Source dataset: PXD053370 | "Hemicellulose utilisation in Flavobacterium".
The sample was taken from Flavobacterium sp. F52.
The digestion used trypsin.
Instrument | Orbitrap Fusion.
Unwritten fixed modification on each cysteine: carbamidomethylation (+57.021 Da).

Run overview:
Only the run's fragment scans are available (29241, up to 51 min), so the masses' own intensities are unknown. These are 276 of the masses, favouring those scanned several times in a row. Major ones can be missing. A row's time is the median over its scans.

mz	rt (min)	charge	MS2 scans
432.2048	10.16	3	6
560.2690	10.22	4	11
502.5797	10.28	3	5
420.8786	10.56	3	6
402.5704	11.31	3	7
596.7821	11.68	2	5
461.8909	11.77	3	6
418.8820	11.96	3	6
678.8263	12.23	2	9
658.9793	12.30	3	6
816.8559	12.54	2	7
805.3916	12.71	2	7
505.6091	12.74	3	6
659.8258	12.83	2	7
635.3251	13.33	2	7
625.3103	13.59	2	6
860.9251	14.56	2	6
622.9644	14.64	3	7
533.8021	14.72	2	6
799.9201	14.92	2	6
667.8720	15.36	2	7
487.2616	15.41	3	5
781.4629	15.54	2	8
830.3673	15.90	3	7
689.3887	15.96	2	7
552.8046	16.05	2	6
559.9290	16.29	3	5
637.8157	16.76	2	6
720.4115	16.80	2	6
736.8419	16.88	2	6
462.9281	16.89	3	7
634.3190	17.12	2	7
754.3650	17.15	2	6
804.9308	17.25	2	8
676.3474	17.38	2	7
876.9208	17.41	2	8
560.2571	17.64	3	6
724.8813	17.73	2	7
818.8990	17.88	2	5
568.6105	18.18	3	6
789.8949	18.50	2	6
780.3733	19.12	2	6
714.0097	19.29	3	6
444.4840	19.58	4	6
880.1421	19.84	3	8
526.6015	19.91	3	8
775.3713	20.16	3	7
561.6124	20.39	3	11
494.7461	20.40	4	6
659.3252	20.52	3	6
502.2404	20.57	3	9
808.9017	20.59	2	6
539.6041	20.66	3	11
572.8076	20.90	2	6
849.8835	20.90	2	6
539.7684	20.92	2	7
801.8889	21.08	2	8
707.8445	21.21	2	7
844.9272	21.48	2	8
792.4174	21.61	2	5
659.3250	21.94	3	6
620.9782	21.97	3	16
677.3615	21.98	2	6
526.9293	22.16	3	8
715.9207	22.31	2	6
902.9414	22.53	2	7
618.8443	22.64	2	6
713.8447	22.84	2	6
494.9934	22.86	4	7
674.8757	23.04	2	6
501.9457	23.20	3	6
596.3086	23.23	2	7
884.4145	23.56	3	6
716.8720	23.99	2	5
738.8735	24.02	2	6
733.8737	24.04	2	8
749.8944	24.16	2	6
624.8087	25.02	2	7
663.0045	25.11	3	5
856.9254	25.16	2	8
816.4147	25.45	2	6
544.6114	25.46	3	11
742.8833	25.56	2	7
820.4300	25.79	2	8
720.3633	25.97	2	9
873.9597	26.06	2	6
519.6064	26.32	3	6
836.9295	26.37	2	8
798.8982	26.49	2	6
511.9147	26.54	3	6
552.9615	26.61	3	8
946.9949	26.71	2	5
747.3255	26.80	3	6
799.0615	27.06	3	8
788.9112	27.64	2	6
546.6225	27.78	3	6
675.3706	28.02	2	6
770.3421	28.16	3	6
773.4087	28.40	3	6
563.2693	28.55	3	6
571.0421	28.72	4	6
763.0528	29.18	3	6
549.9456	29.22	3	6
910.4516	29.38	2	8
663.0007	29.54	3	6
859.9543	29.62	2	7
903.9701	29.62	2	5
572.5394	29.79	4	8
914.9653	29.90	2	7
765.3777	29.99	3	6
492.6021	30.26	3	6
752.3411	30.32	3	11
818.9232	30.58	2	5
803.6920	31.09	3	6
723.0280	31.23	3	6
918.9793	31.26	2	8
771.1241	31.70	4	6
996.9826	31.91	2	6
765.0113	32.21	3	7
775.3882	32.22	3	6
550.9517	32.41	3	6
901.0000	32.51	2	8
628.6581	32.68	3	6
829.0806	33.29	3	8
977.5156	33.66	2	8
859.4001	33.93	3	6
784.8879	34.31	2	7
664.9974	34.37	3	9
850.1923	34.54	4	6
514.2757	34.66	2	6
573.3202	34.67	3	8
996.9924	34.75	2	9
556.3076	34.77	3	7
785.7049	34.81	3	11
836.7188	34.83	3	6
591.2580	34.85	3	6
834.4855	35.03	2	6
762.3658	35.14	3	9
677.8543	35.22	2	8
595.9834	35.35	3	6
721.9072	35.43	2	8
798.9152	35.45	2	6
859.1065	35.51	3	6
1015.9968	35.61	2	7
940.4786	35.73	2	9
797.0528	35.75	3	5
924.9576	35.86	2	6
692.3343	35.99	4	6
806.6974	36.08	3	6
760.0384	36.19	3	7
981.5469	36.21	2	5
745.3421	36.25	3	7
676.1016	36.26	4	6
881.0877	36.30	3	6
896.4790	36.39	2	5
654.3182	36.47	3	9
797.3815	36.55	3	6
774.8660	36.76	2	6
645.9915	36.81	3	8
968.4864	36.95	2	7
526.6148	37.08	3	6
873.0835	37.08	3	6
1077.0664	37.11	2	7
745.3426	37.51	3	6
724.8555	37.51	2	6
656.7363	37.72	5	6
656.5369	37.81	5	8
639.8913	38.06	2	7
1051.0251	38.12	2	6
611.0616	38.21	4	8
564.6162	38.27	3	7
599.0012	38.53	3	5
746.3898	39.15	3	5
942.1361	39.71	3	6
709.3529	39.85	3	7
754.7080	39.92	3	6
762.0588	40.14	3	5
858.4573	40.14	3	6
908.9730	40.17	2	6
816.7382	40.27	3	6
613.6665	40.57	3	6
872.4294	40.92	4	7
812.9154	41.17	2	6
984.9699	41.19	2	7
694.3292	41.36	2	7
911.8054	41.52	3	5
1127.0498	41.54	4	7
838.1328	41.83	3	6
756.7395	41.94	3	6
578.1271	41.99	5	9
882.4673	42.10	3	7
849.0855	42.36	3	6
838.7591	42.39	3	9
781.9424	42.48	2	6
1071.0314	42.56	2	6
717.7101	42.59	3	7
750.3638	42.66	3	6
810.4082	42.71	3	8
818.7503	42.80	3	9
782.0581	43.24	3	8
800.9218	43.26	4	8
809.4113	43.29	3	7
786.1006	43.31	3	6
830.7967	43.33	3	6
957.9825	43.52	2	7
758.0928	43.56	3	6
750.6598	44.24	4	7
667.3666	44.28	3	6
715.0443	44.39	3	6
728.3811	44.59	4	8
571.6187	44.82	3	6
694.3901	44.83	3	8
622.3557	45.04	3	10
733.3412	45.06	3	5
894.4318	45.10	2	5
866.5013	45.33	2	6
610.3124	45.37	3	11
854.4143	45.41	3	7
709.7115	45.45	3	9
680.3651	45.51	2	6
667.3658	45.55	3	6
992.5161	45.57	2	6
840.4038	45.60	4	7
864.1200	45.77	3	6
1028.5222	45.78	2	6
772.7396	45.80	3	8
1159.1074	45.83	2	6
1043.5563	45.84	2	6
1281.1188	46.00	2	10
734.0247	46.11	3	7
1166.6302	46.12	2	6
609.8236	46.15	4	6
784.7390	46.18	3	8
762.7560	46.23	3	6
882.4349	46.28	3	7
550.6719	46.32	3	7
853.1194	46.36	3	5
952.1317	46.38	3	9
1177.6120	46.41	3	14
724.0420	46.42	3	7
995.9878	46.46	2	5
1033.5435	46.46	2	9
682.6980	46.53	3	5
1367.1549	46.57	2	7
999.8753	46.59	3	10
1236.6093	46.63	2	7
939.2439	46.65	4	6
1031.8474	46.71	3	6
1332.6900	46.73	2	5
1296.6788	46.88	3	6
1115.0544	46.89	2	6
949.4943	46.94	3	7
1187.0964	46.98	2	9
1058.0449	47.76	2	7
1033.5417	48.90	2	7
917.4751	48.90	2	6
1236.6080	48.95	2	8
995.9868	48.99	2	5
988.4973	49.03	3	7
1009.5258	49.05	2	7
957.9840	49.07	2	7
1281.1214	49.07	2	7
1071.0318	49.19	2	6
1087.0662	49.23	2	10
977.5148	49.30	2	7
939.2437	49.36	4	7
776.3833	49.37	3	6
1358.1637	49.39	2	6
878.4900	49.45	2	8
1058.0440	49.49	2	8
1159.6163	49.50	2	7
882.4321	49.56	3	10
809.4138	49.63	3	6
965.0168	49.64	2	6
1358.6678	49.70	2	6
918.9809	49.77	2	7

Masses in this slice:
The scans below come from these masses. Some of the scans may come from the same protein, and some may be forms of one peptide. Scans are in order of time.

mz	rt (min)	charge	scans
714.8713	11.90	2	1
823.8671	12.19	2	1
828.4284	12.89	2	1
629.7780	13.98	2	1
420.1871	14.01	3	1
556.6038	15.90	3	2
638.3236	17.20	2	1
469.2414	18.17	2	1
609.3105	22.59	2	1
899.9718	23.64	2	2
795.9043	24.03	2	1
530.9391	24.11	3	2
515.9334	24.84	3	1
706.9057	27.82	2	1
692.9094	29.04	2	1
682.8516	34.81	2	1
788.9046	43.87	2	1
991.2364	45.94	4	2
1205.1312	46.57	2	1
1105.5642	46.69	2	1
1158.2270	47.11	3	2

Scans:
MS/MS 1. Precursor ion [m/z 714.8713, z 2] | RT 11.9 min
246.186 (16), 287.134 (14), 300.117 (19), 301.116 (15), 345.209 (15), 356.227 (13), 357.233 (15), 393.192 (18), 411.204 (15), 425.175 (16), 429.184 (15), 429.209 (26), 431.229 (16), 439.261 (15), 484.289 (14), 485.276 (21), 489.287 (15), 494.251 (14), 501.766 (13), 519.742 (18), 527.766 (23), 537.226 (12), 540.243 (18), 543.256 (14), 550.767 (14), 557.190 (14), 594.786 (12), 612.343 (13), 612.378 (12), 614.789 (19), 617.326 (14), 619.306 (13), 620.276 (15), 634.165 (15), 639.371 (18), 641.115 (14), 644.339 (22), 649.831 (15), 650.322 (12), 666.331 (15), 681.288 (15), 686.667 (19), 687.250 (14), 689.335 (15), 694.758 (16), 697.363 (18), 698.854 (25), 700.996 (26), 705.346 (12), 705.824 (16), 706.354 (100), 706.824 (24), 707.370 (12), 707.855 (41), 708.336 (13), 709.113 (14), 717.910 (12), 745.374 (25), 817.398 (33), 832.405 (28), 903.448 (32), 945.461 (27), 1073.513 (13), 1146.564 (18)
Sequences that fit:
  GKGLQQAEENQVK (confidence 90%)
Annotated peaks: 246.19 is y_2, 356.23 is b_4, 484.29 is b_5, 519.74 is b_10-NH3(2+), 612.34 is b_6, 617.33 is y_5, 706.35 is precursor-NH3(2+), 817.40 is y_7, 945.46 is y_8, 1073.51 is y_9

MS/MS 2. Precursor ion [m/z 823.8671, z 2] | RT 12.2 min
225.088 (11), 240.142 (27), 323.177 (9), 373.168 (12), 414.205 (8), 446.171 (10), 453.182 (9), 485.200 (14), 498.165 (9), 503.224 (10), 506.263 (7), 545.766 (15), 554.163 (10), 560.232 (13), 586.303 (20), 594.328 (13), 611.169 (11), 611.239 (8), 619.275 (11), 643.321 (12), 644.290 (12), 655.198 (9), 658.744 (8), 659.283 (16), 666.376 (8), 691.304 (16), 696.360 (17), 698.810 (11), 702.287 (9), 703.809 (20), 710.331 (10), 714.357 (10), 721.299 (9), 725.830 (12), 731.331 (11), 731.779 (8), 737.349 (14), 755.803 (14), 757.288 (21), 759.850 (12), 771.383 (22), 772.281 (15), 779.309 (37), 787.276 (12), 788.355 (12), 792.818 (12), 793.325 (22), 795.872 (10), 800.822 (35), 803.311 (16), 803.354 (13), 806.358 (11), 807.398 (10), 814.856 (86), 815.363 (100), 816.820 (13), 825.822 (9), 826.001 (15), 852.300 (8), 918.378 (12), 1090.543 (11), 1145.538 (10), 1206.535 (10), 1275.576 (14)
Sequences that fit:
  EKDESGTEGAGGGPMPK (confidence 90%)
Annotated peaks: 373.17 is b_3, 586.30 is y_6, 643.32 is y_7, 702.29 is b_15(2+), 714.36 is y_8, 771.38 is y_9, 814.86 is precursor-H2O(2+), 815.36 is precursor-NH3(2+), 1145.54 is y_13

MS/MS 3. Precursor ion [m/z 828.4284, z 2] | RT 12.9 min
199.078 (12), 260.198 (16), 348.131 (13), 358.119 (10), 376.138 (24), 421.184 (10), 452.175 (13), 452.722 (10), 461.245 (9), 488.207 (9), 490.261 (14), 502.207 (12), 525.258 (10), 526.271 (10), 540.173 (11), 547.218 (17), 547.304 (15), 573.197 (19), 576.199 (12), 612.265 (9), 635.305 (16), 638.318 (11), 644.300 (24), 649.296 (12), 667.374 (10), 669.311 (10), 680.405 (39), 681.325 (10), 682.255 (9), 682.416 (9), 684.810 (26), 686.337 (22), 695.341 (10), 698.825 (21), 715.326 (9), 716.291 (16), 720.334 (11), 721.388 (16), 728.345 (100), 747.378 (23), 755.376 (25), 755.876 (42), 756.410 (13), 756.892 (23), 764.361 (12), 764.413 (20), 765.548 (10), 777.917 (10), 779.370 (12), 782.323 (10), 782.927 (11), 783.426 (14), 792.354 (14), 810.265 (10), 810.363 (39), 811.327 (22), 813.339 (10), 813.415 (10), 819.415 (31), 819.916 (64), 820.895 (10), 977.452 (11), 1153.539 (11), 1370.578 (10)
Sequences that fit:
  GSACQSGSIKPSHVLK (confidence 90%)
Annotated peaks: 260.20 is y_2, 358.12 is b_4-H2O, 573.20 is b_6-H2O, 649.30 is b_13(2+), 680.41 is y_6, 698.83 is b_14(2+), 755.38 is b_15(2+), 755.88 is b_15(2+)+i, 756.41 is y_14(2+), 819.42 is precursor-H2O(2+), 819.92 is precursor-NH3(2+)

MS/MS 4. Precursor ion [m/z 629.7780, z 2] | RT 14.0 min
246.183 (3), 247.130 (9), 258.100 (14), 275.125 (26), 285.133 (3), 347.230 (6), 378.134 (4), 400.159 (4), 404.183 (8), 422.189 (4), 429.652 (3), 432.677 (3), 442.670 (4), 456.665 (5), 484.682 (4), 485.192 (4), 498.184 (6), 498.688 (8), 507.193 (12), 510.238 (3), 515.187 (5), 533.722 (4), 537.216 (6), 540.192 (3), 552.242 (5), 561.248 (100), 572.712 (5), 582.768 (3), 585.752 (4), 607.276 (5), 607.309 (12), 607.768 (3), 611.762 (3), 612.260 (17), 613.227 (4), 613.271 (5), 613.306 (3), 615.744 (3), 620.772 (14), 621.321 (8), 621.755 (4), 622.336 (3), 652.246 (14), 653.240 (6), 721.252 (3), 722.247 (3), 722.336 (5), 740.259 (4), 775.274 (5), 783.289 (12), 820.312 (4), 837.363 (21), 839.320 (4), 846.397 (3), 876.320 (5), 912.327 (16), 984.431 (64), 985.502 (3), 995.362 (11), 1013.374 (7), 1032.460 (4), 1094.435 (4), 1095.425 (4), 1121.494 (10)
Sequences that fit:
  HHFDDMETVK (confidence 99%)
Annotated peaks: 246.18 is y_2, 247.13 is a_2, 275.13 is b_2, 285.13 is internal HF, 347.23 is y_3, 400.16 is internal HFD, 404.18 is b_3-H2O, 422.19 is b_3, 456.67 is b_7(2+), 498.18 is b_8-H2O(2+), 507.19 is b_8(2+), 515.19 is internal HFDD, 537.22 is b_4, 552.24 is y_9-H2O(2+), 561.25 is y_9(2+), 607.31 is y_5, 620.77 is precursor-H2O(2+), 652.25 is b_5, 722.34 is y_6, 783.29 is b_6, 837.36 is y_7, 912.33 is b_7, 984.43 is y_8, 995.36 is b_8-H2O, 1013.37 is b_8, 1094.44 is b_9-H2O, 1121.49 is y_9

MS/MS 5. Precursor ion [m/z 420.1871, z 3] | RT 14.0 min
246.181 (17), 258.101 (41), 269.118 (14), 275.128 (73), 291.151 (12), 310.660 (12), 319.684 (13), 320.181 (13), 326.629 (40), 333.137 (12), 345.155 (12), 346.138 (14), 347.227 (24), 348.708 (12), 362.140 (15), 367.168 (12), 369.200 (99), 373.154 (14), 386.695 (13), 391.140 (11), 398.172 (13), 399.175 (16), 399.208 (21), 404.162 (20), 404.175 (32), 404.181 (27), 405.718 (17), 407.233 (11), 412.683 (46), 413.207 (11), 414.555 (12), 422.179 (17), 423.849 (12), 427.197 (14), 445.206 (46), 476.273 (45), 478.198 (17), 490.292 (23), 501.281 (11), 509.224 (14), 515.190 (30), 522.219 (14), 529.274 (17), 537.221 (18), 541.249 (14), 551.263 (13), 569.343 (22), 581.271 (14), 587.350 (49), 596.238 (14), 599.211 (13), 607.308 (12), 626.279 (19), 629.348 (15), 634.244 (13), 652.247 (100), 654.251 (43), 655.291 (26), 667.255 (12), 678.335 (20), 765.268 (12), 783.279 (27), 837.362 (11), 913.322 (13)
Same neutral mass as scan 4, at another charge and at about the same time. Recurring here: that scan's b_2, b_4, b_5, b_6, y_2, y_3, y_5 and y_7.
Sequences that fit:
  HHFDDMETVK (confidence 99%)
Annotated peaks: 246.18 is y_2, 269.12 is b_4(2+), 275.13 is b_2, 326.63 is b_5(2+), 347.23 is y_3, 362.14 is internal MET, 404.18 is b_3-H2O, 476.27 is y_4, 509.22 is a_4, 515.19 is internal HFDD, 537.22 is b_4, 607.31 is y_5, 634.24 is b_5-H2O, 652.25 is b_5, 765.27 is b_6-H2O, 783.28 is b_6, 837.36 is y_7

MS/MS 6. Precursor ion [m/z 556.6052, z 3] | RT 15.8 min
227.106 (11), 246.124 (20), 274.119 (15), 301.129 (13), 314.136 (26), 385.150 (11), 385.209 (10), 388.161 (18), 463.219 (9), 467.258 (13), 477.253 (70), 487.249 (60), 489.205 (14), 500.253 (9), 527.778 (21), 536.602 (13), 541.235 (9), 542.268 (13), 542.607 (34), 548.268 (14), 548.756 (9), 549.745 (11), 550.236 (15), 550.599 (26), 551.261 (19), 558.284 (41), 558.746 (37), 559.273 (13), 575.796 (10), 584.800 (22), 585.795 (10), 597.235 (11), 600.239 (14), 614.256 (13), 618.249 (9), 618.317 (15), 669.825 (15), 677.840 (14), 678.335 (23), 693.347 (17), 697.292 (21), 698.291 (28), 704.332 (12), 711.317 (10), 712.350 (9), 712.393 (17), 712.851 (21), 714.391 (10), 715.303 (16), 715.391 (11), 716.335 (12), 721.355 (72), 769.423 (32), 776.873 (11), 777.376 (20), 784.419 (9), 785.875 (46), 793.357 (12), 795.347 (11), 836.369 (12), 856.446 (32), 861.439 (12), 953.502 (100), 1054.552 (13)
Sequences that fit: unassigned

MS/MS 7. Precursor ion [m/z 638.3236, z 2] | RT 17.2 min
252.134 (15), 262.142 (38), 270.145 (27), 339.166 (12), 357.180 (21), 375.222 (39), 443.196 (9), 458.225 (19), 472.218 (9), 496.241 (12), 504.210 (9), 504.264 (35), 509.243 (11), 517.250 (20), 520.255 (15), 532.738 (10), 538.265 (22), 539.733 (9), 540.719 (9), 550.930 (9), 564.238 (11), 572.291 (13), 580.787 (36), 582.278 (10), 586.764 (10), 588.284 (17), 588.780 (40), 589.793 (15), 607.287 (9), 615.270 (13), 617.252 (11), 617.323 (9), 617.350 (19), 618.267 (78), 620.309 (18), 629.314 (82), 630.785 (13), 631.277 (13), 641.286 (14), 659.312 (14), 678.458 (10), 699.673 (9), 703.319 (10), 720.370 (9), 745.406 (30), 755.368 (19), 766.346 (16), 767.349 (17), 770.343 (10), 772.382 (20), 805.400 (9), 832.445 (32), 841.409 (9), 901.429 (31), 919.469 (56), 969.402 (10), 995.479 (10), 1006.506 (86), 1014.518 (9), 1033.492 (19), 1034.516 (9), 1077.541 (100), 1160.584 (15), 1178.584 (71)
Sequences that fit:
  PTASSSQLEIDK (confidence 99%)
Annotated peaks: 252.13 is b_3-H2O, 262.14 is y_2, 270.15 is b_3, 339.17 is b_4-H2O, 357.18 is b_4, 375.22 is y_3, 458.23 is internal SQLE, 504.26 is y_4, 580.79 is y_11-H2O(2+), 589.79 is y_11(2+), 617.35 is y_5, 629.31 is precursor-H2O(2+), 641.29 is b_7-H2O, 659.31 is b_7, 745.41 is y_6, 755.37 is b_8-NH3, 772.38 is b_8, 832.45 is y_7, 901.43 is b_9, 919.47 is y_8, 1006.51 is y_9, 1014.52 is b_10, 1077.54 is y_10, 1160.58 is y_11-H2O, 1178.58 is y_11

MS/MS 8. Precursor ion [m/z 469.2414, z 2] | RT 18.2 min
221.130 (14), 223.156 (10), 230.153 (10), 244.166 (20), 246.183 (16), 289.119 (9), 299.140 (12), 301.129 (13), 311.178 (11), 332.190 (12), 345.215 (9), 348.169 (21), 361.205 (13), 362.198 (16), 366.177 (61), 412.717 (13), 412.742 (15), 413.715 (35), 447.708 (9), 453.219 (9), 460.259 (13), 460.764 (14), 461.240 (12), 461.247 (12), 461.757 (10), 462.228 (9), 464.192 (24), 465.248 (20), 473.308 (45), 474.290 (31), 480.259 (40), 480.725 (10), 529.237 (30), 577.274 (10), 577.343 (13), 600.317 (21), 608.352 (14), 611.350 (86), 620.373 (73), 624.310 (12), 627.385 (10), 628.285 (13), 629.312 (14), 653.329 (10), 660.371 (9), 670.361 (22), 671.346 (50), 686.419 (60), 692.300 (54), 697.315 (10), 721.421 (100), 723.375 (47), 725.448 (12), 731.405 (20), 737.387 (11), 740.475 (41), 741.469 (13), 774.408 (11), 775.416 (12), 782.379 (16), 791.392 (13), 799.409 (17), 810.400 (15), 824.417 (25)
Sequences that fit:
  YYHLDVK (confidence 99%)
Annotated peaks: 246.18 is y_2, 299.14 is a_2, 361.21 is y_3, 464.19 is b_3, 474.29 is y_4, 577.27 is b_4, 611.35 is y_5, 692.30 is b_5, 774.41 is y_6

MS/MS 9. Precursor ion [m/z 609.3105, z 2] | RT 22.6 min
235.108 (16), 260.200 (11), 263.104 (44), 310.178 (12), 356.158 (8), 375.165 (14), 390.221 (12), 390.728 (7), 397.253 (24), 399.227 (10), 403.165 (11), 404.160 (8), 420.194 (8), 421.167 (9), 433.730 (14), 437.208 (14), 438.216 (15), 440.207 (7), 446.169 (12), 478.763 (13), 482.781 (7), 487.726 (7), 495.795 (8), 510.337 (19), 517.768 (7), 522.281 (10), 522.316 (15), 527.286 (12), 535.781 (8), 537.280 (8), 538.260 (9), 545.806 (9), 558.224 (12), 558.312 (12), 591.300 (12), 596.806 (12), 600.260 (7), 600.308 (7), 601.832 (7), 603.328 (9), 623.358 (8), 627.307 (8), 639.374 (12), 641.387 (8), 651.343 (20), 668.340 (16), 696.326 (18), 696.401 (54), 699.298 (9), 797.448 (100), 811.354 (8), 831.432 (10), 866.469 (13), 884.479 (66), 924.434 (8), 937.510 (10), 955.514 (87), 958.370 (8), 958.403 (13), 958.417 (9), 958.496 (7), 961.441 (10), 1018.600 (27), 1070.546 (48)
Sequences that fit:
  FDASTGEIHLK (confidence 99%)
Annotated peaks: 235.11 is a_2, 260.20 is y_2, 263.10 is b_2, 390.22 is y_7-H2O(2+), 397.25 is y_3, 399.23 is y_7(2+), 403.17 is b_4-H2O, 421.17 is b_4, 510.34 is y_4, 535.78 is y_10(2+), 600.31 is precursor-H2O(2+), 639.37 is y_5, 696.40 is y_6, 797.45 is y_7, 866.47 is y_8-H2O, 884.48 is y_8, 937.51 is y_9-H2O, 955.51 is y_9, 958.42 is b_9, 1070.55 is y_10

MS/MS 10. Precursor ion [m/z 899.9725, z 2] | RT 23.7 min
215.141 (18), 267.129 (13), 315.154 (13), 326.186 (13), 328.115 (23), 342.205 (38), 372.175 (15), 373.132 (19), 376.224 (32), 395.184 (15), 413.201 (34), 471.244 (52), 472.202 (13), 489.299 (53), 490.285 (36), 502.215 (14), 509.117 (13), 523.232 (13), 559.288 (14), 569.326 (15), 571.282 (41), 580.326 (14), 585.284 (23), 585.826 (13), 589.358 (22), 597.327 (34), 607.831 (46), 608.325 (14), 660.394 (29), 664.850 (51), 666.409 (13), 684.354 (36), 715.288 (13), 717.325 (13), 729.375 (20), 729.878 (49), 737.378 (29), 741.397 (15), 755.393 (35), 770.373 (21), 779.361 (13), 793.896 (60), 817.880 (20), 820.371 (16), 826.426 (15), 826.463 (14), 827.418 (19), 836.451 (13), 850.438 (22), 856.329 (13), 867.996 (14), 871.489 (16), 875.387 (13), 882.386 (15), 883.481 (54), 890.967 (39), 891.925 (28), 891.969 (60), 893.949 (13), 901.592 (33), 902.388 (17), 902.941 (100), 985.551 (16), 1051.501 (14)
Sequences that fit:
  VIEENPDDKVAVTELK (confidence 99%)
Annotated peaks: 328.12 is internal PDD, 342.21 is b_3, 372.18 is internal IEE, 373.13 is internal EEN, 471.24 is b_4, 490.29 is y_4, 585.28 is b_5, 589.36 is y_5, 607.83 is y_11(2+), 660.39 is y_6, 664.85 is y_12(2+), 729.38 is y_13(2+), 770.37 is b_14(2+), 779.36 is b_7-H2O, 793.90 is y_14(2+), 850.44 is y_15(2+), 890.97 is precursor-H2O(2+), 985.55 is y_9-NH3

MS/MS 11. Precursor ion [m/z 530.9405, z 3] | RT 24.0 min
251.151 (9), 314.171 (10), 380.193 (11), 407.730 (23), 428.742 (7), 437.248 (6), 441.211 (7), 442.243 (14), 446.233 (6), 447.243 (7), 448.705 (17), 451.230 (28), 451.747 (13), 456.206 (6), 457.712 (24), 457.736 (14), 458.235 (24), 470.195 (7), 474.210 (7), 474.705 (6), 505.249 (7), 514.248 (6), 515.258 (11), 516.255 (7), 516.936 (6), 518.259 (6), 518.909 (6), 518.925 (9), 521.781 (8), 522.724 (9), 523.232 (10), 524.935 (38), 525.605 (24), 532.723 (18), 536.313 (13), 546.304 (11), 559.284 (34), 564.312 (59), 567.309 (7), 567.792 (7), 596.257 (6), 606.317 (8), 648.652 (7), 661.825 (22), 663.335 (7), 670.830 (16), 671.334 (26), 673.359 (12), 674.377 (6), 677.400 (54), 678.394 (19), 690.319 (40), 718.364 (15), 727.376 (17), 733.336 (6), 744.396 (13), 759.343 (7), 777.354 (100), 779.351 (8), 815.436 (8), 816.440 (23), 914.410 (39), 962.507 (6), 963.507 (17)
Sequences that fit:
  HIEAIIHSMTPGER (confidence 99%)
Annotated peaks: 251.15 is b_2, 314.17 is internal IEA, 380.19 is b_3, 407.73 is b_7(2+), 441.21 is y_4-NH3, 442.24 is b_8-H2O(2+), 448.71 is y_8-H2O(2+), 451.23 is b_4, 457.71 is y_8(2+), 458.24 is y_4, 505.25 is y_9-H2O(2+), 514.25 is y_9(2+), 524.94 is precursor-H2O(3+), 546.30 is b_5-H2O, 559.28 is y_5, 564.31 is b_5, 606.32 is y_11(2+), 661.83 is y_12-H2O(2+), 670.83 is y_12(2+), 671.33 is y_12(2+)+i, 677.40 is b_6, 690.32 is y_6, 718.36 is y_13-H2O(2+), 727.38 is y_13(2+), 759.34 is y_7-H2O, 777.35 is y_7, 914.41 is y_8

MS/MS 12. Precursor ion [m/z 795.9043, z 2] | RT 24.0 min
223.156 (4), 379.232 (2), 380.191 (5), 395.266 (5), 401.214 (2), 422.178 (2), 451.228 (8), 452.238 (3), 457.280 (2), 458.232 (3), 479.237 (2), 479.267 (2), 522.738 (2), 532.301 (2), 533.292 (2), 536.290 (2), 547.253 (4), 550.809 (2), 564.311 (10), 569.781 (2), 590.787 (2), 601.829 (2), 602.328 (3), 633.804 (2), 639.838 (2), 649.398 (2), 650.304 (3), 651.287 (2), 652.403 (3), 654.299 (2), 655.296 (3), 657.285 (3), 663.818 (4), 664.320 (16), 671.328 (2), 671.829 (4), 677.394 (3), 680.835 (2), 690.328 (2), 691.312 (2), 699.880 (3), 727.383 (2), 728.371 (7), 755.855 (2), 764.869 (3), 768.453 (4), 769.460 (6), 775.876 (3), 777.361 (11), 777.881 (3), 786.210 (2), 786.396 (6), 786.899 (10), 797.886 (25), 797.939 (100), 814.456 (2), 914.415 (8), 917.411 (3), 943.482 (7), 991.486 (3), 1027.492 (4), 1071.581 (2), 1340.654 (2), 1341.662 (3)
The same neutral mass as scan 11, in a different charge state and at about the same time. The peaks in common include that scan's b_4, b_5, b_6, y_4, y_6, y_7, y_8 and y_13(2+).
Sequences that fit:
  HIEAIIHSMTPGER (confidence 99%)
Annotated peaks: 223.16 is a_2, 380.19 is b_3, 451.23 is b_4, 458.23 is y_4, 564.31 is b_5, 649.40 is a_6, 677.39 is b_6, 690.33 is y_6, 727.38 is y_13(2+), 777.36 is y_7, 786.90 is precursor-H2O(2+), 814.46 is b_7, 914.42 is y_8, 1027.49 is y_9, 1340.65 is y_12, 1341.66 is y_12+i

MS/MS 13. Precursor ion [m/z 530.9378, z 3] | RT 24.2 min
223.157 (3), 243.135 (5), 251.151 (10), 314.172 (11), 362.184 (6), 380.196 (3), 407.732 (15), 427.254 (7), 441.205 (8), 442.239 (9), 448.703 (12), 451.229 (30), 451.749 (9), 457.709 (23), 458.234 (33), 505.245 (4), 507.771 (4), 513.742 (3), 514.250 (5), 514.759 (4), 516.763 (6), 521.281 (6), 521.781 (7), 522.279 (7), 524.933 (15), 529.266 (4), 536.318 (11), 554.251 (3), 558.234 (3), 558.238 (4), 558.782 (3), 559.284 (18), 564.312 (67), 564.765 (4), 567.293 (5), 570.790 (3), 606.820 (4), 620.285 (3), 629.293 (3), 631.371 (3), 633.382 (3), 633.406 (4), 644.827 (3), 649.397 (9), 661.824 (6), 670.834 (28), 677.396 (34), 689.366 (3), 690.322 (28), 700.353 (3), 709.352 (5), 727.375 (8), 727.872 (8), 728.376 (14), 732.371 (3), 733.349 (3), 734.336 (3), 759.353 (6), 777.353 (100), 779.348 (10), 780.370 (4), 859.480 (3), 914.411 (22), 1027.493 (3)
Same neutral mass as scan 12, in a different charge state and at about the same time. Recurring here: that scan's b_5, b_6, y_4, y_6, y_7, y_8, y_9 and y_13(2+).
Sequences that fit:
  HIEAIIHSMTPGER (confidence 99%)
Annotated peaks: 223.16 is a_2, 243.14 is internal IE, 251.15 is b_2, 314.17 is internal IEA, 362.18 is b_3-H2O, 380.20 is b_3, 407.73 is b_7(2+), 427.25 is internal IEAI, 441.21 is y_4-NH3, 442.24 is b_8-H2O(2+), 448.70 is y_8-H2O(2+), 451.23 is b_4, 457.71 is y_8(2+), 458.23 is y_4, 505.25 is y_9-H2O(2+), 514.25 is y_9(2+), 516.76 is b_9(2+), 524.93 is precursor-H2O(3+), 536.32 is a_5, 559.28 is y_5, 564.31 is b_5, 567.29 is b_10(2+), 570.79 is y_10(2+), 649.40 is a_6, 661.82 is y_12-H2O(2+), 670.83 is y_12(2+), 677.40 is b_6, 690.32 is y_6, 727.38 is y_13(2+), 727.87 is y_13(2+)+i, 728.38 is y_13(2+)+2i, 777.35 is y_7, 914.41 is y_8, 1027.49 is y_9

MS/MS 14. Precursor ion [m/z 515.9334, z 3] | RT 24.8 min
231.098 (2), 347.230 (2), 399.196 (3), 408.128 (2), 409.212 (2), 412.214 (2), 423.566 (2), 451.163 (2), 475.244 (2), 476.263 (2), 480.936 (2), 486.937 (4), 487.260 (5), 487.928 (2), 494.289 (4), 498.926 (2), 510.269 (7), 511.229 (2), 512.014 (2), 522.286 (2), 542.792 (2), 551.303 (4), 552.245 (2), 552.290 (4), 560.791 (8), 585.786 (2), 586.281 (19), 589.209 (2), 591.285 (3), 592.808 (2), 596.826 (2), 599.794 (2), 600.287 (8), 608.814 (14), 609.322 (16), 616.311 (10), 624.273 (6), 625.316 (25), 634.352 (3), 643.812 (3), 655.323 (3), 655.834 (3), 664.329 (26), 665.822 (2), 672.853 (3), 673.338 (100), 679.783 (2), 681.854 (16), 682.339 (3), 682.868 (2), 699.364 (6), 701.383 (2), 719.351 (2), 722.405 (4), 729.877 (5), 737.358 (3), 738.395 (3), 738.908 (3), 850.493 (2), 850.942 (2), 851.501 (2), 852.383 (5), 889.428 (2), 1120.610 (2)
Sequences that fit:
  SIEDNHKIDFSLK (confidence 99%)
Annotated peaks: 347.23 is y_3, 494.29 is y_4, 510.27 is precursor-NH3(3+), 542.79 is y_9-NH3(2+), 551.30 is y_9(2+), 591.29 is b_10-H2O(2+), 600.29 is b_10(2+), 608.81 is y_10(2+), 609.32 is y_5, 643.81 is b_11(2+), 664.33 is y_11-H2O(2+), 673.34 is y_11(2+), 722.41 is y_6, 729.88 is y_12(2+), 850.49 is y_7, 851.50 is y_7+i

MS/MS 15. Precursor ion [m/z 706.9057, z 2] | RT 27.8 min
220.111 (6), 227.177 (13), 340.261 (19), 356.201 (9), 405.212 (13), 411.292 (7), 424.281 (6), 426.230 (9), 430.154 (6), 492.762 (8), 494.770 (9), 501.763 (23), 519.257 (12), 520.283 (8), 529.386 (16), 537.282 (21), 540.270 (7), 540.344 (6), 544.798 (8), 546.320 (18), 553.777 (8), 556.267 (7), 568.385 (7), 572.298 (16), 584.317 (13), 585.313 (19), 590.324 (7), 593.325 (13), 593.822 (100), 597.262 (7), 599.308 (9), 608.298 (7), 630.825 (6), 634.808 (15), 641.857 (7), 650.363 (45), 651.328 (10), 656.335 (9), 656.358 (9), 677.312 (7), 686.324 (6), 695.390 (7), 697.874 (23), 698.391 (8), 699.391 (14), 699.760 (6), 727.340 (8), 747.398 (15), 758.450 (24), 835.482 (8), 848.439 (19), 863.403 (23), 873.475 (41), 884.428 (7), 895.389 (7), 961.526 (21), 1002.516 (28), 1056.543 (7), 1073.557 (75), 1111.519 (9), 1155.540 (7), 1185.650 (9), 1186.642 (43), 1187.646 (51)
Sequences that fit:
  IILAEDNDILRK (confidence 99%)
Annotated peaks: 227.18 is b_2, 340.26 is b_3, 411.29 is b_4, 430.15 is internal AEDN, 492.76 is y_8-H2O(2+), 501.76 is y_8(2+), 529.39 is y_4, 537.28 is y_9(2+), 540.34 is b_5, 585.31 is y_10-NH3(2+), 593.82 is y_10(2+), 641.86 is y_11-NH3(2+), 650.36 is y_11(2+), 698.39 is precursor-NH3(2+), 758.45 is y_6, 873.48 is y_7, 884.43 is b_8, 1002.52 is y_8, 1056.54 is y_9-NH3, 1073.56 is y_9, 1186.64 is y_10, 1187.65 is y_10+i

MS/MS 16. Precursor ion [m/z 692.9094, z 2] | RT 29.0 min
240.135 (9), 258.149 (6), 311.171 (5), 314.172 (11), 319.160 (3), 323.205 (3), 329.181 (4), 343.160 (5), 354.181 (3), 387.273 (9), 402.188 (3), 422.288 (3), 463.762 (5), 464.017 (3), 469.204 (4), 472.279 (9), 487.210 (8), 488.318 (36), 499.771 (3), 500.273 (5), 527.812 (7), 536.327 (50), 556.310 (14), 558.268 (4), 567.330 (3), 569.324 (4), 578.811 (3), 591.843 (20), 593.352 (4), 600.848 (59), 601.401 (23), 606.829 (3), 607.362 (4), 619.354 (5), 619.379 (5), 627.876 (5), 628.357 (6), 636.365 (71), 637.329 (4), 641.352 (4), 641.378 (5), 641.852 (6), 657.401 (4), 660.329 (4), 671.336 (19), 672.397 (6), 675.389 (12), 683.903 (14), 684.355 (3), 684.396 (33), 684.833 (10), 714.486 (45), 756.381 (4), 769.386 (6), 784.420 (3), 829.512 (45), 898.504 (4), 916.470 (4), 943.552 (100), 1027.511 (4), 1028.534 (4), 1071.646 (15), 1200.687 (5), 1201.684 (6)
Sequences that fit:
  IAEKNDLITLVR (confidence 99%)
Annotated peaks: 311.17 is internal AEK-H2O, 314.17 is b_3, 329.18 is internal AEK, 343.16 is internal NDL, 387.27 is y_3, 463.76 is y_8-NH3(2+), 472.28 is y_8(2+), 487.21 is internal EKND, 488.32 is y_4, 499.77 is b_9(2+), 527.81 is y_9-NH3(2+), 536.33 is y_9(2+), 556.31 is b_5, 591.84 is y_10-H2O(2+), 600.85 is y_10(2+), 601.40 is y_5, 636.37 is y_11(2+), 671.34 is b_6, 683.90 is precursor-H2O(2+), 684.40 is precursor-NH3(2+), 714.49 is y_6, 784.42 is b_7, 829.51 is y_7, 943.55 is y_8, 1071.65 is y_9, 1200.69 is y_10, 1201.68 is y_10+i

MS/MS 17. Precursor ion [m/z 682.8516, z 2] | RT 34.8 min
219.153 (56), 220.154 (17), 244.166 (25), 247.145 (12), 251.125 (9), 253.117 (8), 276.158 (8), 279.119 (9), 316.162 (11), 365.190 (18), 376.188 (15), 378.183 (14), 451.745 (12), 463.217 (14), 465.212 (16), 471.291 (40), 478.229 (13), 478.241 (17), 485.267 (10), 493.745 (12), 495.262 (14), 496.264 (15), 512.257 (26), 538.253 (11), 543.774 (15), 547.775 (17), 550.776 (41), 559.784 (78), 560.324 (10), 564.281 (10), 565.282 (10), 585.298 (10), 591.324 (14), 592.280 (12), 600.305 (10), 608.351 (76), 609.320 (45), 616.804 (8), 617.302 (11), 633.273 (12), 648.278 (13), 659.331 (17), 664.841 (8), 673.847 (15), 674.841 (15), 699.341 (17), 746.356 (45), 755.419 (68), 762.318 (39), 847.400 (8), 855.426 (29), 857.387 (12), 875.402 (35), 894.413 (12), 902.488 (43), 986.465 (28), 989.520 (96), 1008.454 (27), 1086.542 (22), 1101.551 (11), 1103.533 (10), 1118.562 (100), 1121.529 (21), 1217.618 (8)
Sequences that fit:
  FVESFFHNLPK (confidence 99%)
Annotated peaks: 244.17 is y_2, 247.15 is b_2, 365.19 is internal HNL, 376.19 is b_3, 451.75 is y_7(2+), 463.22 is b_4, 471.29 is y_4, 495.26 is y_8(2+), 512.26 is internal FHNL, 550.78 is y_9-H2O(2+), 559.78 is y_9(2+), 591.32 is y_5-NH3, 592.28 is b_5-H2O, 600.31 is y_10-H2O(2+), 608.35 is y_5, 609.32 is y_10(2+), 673.85 is precursor-H2O(2+), 755.42 is y_6, 894.41 is b_7, 902.49 is y_7, 989.52 is y_8, 1008.45 is b_8, 1103.53 is b_9-H2O, 1118.56 is y_9, 1121.53 is b_9, 1217.62 is y_10

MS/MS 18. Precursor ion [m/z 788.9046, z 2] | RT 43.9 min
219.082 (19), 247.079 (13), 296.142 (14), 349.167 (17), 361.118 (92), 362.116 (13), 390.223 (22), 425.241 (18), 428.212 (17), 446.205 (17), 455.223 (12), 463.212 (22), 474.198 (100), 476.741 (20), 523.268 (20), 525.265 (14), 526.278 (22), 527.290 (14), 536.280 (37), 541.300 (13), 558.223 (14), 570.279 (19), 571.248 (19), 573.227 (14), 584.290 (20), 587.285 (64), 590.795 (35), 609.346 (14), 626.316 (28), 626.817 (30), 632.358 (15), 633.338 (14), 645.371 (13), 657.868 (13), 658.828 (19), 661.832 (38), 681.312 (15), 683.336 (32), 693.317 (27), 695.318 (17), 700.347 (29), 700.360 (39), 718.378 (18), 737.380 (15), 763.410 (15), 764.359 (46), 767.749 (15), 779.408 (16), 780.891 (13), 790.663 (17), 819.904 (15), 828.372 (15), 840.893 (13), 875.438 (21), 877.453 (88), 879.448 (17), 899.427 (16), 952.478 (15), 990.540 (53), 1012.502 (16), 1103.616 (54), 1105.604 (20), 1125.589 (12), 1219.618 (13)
Sequences that fit:
  DMNILINNLFQNK (confidence 90%)
Annotated peaks: 219.08 is a_2, 247.08 is b_2, 361.12 is b_3, 446.21 is a_4, 474.20 is b_4, 536.28 is y_4, 587.29 is b_5, 683.34 is b_6-NH3, 700.36 is b_6, 763.41 is y_6, 877.45 is y_7, 990.54 is y_8, 1103.62 is y_9

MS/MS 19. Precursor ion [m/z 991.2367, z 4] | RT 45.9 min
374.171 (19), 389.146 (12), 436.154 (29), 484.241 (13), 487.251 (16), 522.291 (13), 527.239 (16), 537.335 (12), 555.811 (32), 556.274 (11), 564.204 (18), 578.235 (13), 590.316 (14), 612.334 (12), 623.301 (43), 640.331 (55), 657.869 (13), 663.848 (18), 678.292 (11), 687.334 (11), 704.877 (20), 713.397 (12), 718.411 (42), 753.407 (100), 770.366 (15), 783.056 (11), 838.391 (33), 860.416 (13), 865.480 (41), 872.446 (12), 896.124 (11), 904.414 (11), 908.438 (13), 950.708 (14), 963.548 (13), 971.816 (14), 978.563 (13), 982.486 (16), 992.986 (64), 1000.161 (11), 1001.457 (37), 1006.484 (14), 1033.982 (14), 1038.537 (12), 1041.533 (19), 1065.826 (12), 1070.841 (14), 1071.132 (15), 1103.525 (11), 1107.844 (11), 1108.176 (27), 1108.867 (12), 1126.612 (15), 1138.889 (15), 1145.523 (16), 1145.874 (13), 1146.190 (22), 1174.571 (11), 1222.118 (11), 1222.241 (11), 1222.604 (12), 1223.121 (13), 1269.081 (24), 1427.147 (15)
Sequences that fit:
  NPTVDIIPLFESVDDLQNAHQIMEQLYTNPEYSK (confidence 90%)
Annotated peaks: 374.17 is internal IME, 389.15 is internal MEQ, 487.25 is internal PLFE, 527.24 is b_5, 612.33 is a_6, 623.30 is y_5, 640.33 is b_6, 753.41 is b_7, 838.39 is y_7, 908.44 is y_23(3+), 963.55 is b_9, 1001.46 is y_8, 1145.52 is y_19-NH3(2+), 1222.12 is b_22-NH3(2+), 1269.08 is y_21(2+)

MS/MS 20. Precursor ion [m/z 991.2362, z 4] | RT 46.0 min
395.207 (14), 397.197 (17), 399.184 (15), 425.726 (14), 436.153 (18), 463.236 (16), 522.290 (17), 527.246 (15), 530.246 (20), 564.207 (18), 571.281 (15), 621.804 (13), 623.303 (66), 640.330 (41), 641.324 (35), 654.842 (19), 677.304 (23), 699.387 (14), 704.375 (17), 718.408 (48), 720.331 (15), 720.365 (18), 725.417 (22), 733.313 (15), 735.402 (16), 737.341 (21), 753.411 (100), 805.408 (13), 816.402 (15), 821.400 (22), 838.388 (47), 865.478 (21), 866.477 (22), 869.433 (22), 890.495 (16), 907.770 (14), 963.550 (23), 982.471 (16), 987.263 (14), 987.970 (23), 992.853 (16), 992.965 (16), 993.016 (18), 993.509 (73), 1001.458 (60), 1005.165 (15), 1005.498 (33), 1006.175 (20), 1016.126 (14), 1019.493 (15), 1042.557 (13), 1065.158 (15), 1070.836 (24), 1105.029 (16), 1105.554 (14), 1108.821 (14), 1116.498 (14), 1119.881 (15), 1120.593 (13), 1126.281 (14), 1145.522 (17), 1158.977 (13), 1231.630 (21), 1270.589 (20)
The same precursor as scan 19 and at about the same time. Shared peaks include scan 19's b_5, b_6, b_7, b_9, y_5, y_7 and y_8.
Sequences that fit:
  NPTVDIIPLFESVDDLQNAHQIMEQLYTNPEYSK (confidence 90%)
Annotated peaks: 527.25 is b_5, 621.80 is y_10(2+), 623.30 is y_5, 640.33 is b_6, 725.42 is a_7, 735.40 is b_7-H2O, 737.34 is y_6, 753.41 is b_7, 838.39 is y_7, 963.55 is b_9, 1001.46 is y_8

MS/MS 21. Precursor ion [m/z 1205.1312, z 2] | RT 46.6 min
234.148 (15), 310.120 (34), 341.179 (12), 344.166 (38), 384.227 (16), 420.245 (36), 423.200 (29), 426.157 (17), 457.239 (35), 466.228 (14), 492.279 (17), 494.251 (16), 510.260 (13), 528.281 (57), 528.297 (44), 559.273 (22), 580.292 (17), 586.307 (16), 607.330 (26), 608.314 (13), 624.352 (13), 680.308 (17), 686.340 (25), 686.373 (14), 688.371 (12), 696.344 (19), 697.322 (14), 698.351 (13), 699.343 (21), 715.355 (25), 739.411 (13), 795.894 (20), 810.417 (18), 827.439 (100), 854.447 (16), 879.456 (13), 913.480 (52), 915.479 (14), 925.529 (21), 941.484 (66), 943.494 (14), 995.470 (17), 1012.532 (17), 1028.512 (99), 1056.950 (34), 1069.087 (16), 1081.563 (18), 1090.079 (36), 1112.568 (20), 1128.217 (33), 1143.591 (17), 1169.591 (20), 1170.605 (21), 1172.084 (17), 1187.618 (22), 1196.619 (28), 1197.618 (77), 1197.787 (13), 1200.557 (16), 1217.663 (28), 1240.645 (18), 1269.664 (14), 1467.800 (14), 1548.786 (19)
Sequences that fit:
  GTNLAAWLDNLVLN[+0.9840]GHLWSVSK (confidence 99%)
Annotated peaks: 234.15 is y_2, 420.25 is y_4, 423.20 is internal LN[+0.9840]GH, 457.24 is b_5, 494.25 is internal GHLW, 510.26 is b_6-H2O, 528.28 is b_6, 696.34 is b_7-H2O, 697.32 is b_7-NH3, 810.42 is b_8-NH3, 827.44 is b_8, 913.48 is y_8, 941.48 is y_16(2+), 1012.53 is y_18(2+), 1028.51 is y_9, 1069.09 is y_19(2+), 1169.59 is b_11, 1196.62 is precursor-NH3(2+), 1240.65 is y_11, 1467.80 is y_13

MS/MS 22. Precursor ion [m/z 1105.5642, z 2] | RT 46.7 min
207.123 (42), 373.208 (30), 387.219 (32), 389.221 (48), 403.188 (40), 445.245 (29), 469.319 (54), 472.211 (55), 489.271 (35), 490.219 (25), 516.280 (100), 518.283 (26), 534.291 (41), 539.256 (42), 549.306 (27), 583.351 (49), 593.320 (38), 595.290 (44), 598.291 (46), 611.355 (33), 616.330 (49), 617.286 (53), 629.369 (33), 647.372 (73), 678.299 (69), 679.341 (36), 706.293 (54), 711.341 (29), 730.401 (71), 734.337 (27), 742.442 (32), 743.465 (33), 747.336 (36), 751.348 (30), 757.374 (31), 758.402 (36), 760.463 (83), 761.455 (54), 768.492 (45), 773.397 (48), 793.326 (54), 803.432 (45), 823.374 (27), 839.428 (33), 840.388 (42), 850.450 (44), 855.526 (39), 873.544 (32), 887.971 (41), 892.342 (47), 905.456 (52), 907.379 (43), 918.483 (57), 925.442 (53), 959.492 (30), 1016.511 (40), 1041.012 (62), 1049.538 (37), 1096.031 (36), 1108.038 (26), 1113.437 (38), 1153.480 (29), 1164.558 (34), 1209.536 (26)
Sequences that fit: unassigned
Seems to contain ions of: SFISVLILQGMINDPSTDMK (2+), giving 534.29 is b_5, 647.37 is b_6, 760.46 is b_7, 873.54 is b_8, 907.38 is y_8

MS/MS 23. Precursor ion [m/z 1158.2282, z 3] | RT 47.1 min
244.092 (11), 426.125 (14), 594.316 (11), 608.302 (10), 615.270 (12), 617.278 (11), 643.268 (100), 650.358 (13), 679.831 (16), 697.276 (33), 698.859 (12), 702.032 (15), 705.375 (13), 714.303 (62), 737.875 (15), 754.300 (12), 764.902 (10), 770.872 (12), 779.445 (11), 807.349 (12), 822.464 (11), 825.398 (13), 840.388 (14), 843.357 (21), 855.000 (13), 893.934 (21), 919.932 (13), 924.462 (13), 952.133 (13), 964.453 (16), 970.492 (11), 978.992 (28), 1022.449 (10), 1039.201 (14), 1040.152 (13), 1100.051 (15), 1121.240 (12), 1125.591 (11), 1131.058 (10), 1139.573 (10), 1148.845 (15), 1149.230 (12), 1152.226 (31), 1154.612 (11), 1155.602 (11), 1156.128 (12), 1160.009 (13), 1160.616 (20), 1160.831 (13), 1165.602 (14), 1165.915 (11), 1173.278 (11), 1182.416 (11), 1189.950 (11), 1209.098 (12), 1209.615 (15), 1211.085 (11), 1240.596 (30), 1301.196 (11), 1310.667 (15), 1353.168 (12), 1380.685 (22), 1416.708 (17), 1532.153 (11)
Sequences that fit:
  NEDGNLAGATISMLEAVQNAYNHLNVSADEALK (confidence 90%)
Annotated peaks: 244.09 is b_2, 615.27 is a_6, 643.27 is b_6, 697.28 is b_7-NH3, 714.30 is b_7, 754.30 is b_8-NH3, 893.93 is y_16(2+), 978.99 is y_18(2+), 1100.05 is y_20(2+), 1152.23 is precursor-H2O(3+), 1209.10 is y_22(2+), 1310.67 is y_12

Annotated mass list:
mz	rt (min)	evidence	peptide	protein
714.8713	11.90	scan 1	GKGLQQAEENQVK	dxs
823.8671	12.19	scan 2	EKDESGTEGAGGGPMPK	-
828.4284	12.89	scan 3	GSACQSGSIKPSHVLK	-
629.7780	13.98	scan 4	HHFDDMETVK	murE
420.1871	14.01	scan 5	HHFDDMETVK	murE
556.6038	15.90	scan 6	unknown	-
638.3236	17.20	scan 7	PTASSSQLEIDK	-
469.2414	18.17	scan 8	YYHLDVK	-
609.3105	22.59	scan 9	FDASTGEIHLK	dxs
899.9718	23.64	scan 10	VIEENPDDKVAVTELK	-
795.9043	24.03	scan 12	HIEAIIHSMTPGER	-
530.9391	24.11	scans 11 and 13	HIEAIIHSMTPGER	-
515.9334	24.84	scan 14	SIEDNHKIDFSLK	-
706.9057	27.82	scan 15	IILAEDNDILRK	-
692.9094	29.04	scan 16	IAEKNDLITLVR	-
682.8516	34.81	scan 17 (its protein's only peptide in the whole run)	FVESFFHNLPK	DUF3667 domain containing protein (A0A444W584) (rests on one peptide)
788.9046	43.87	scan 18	DMNILINNLFQNK	-
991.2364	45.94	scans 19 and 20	NPTVDIIPLFESVDDLQNAHQIMEQLYTNPEYSK	-
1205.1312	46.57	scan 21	GTNLAAWLDNLVLN[+0.9840]GHLWSVSK	-
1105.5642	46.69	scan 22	unknown	-
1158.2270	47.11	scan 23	NEDGNLAGATISMLEAVQNAYNHLNVSADEALK	-

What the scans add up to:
- Scans 1 and 9: 2 peptides of 1-deoxy-D-xylulose-5-phosphate synthase (dxs, A0ABY0L632, Flavobacterium anhuiense). These scans cover residues 249-261 and 268-278 of its 595 residues.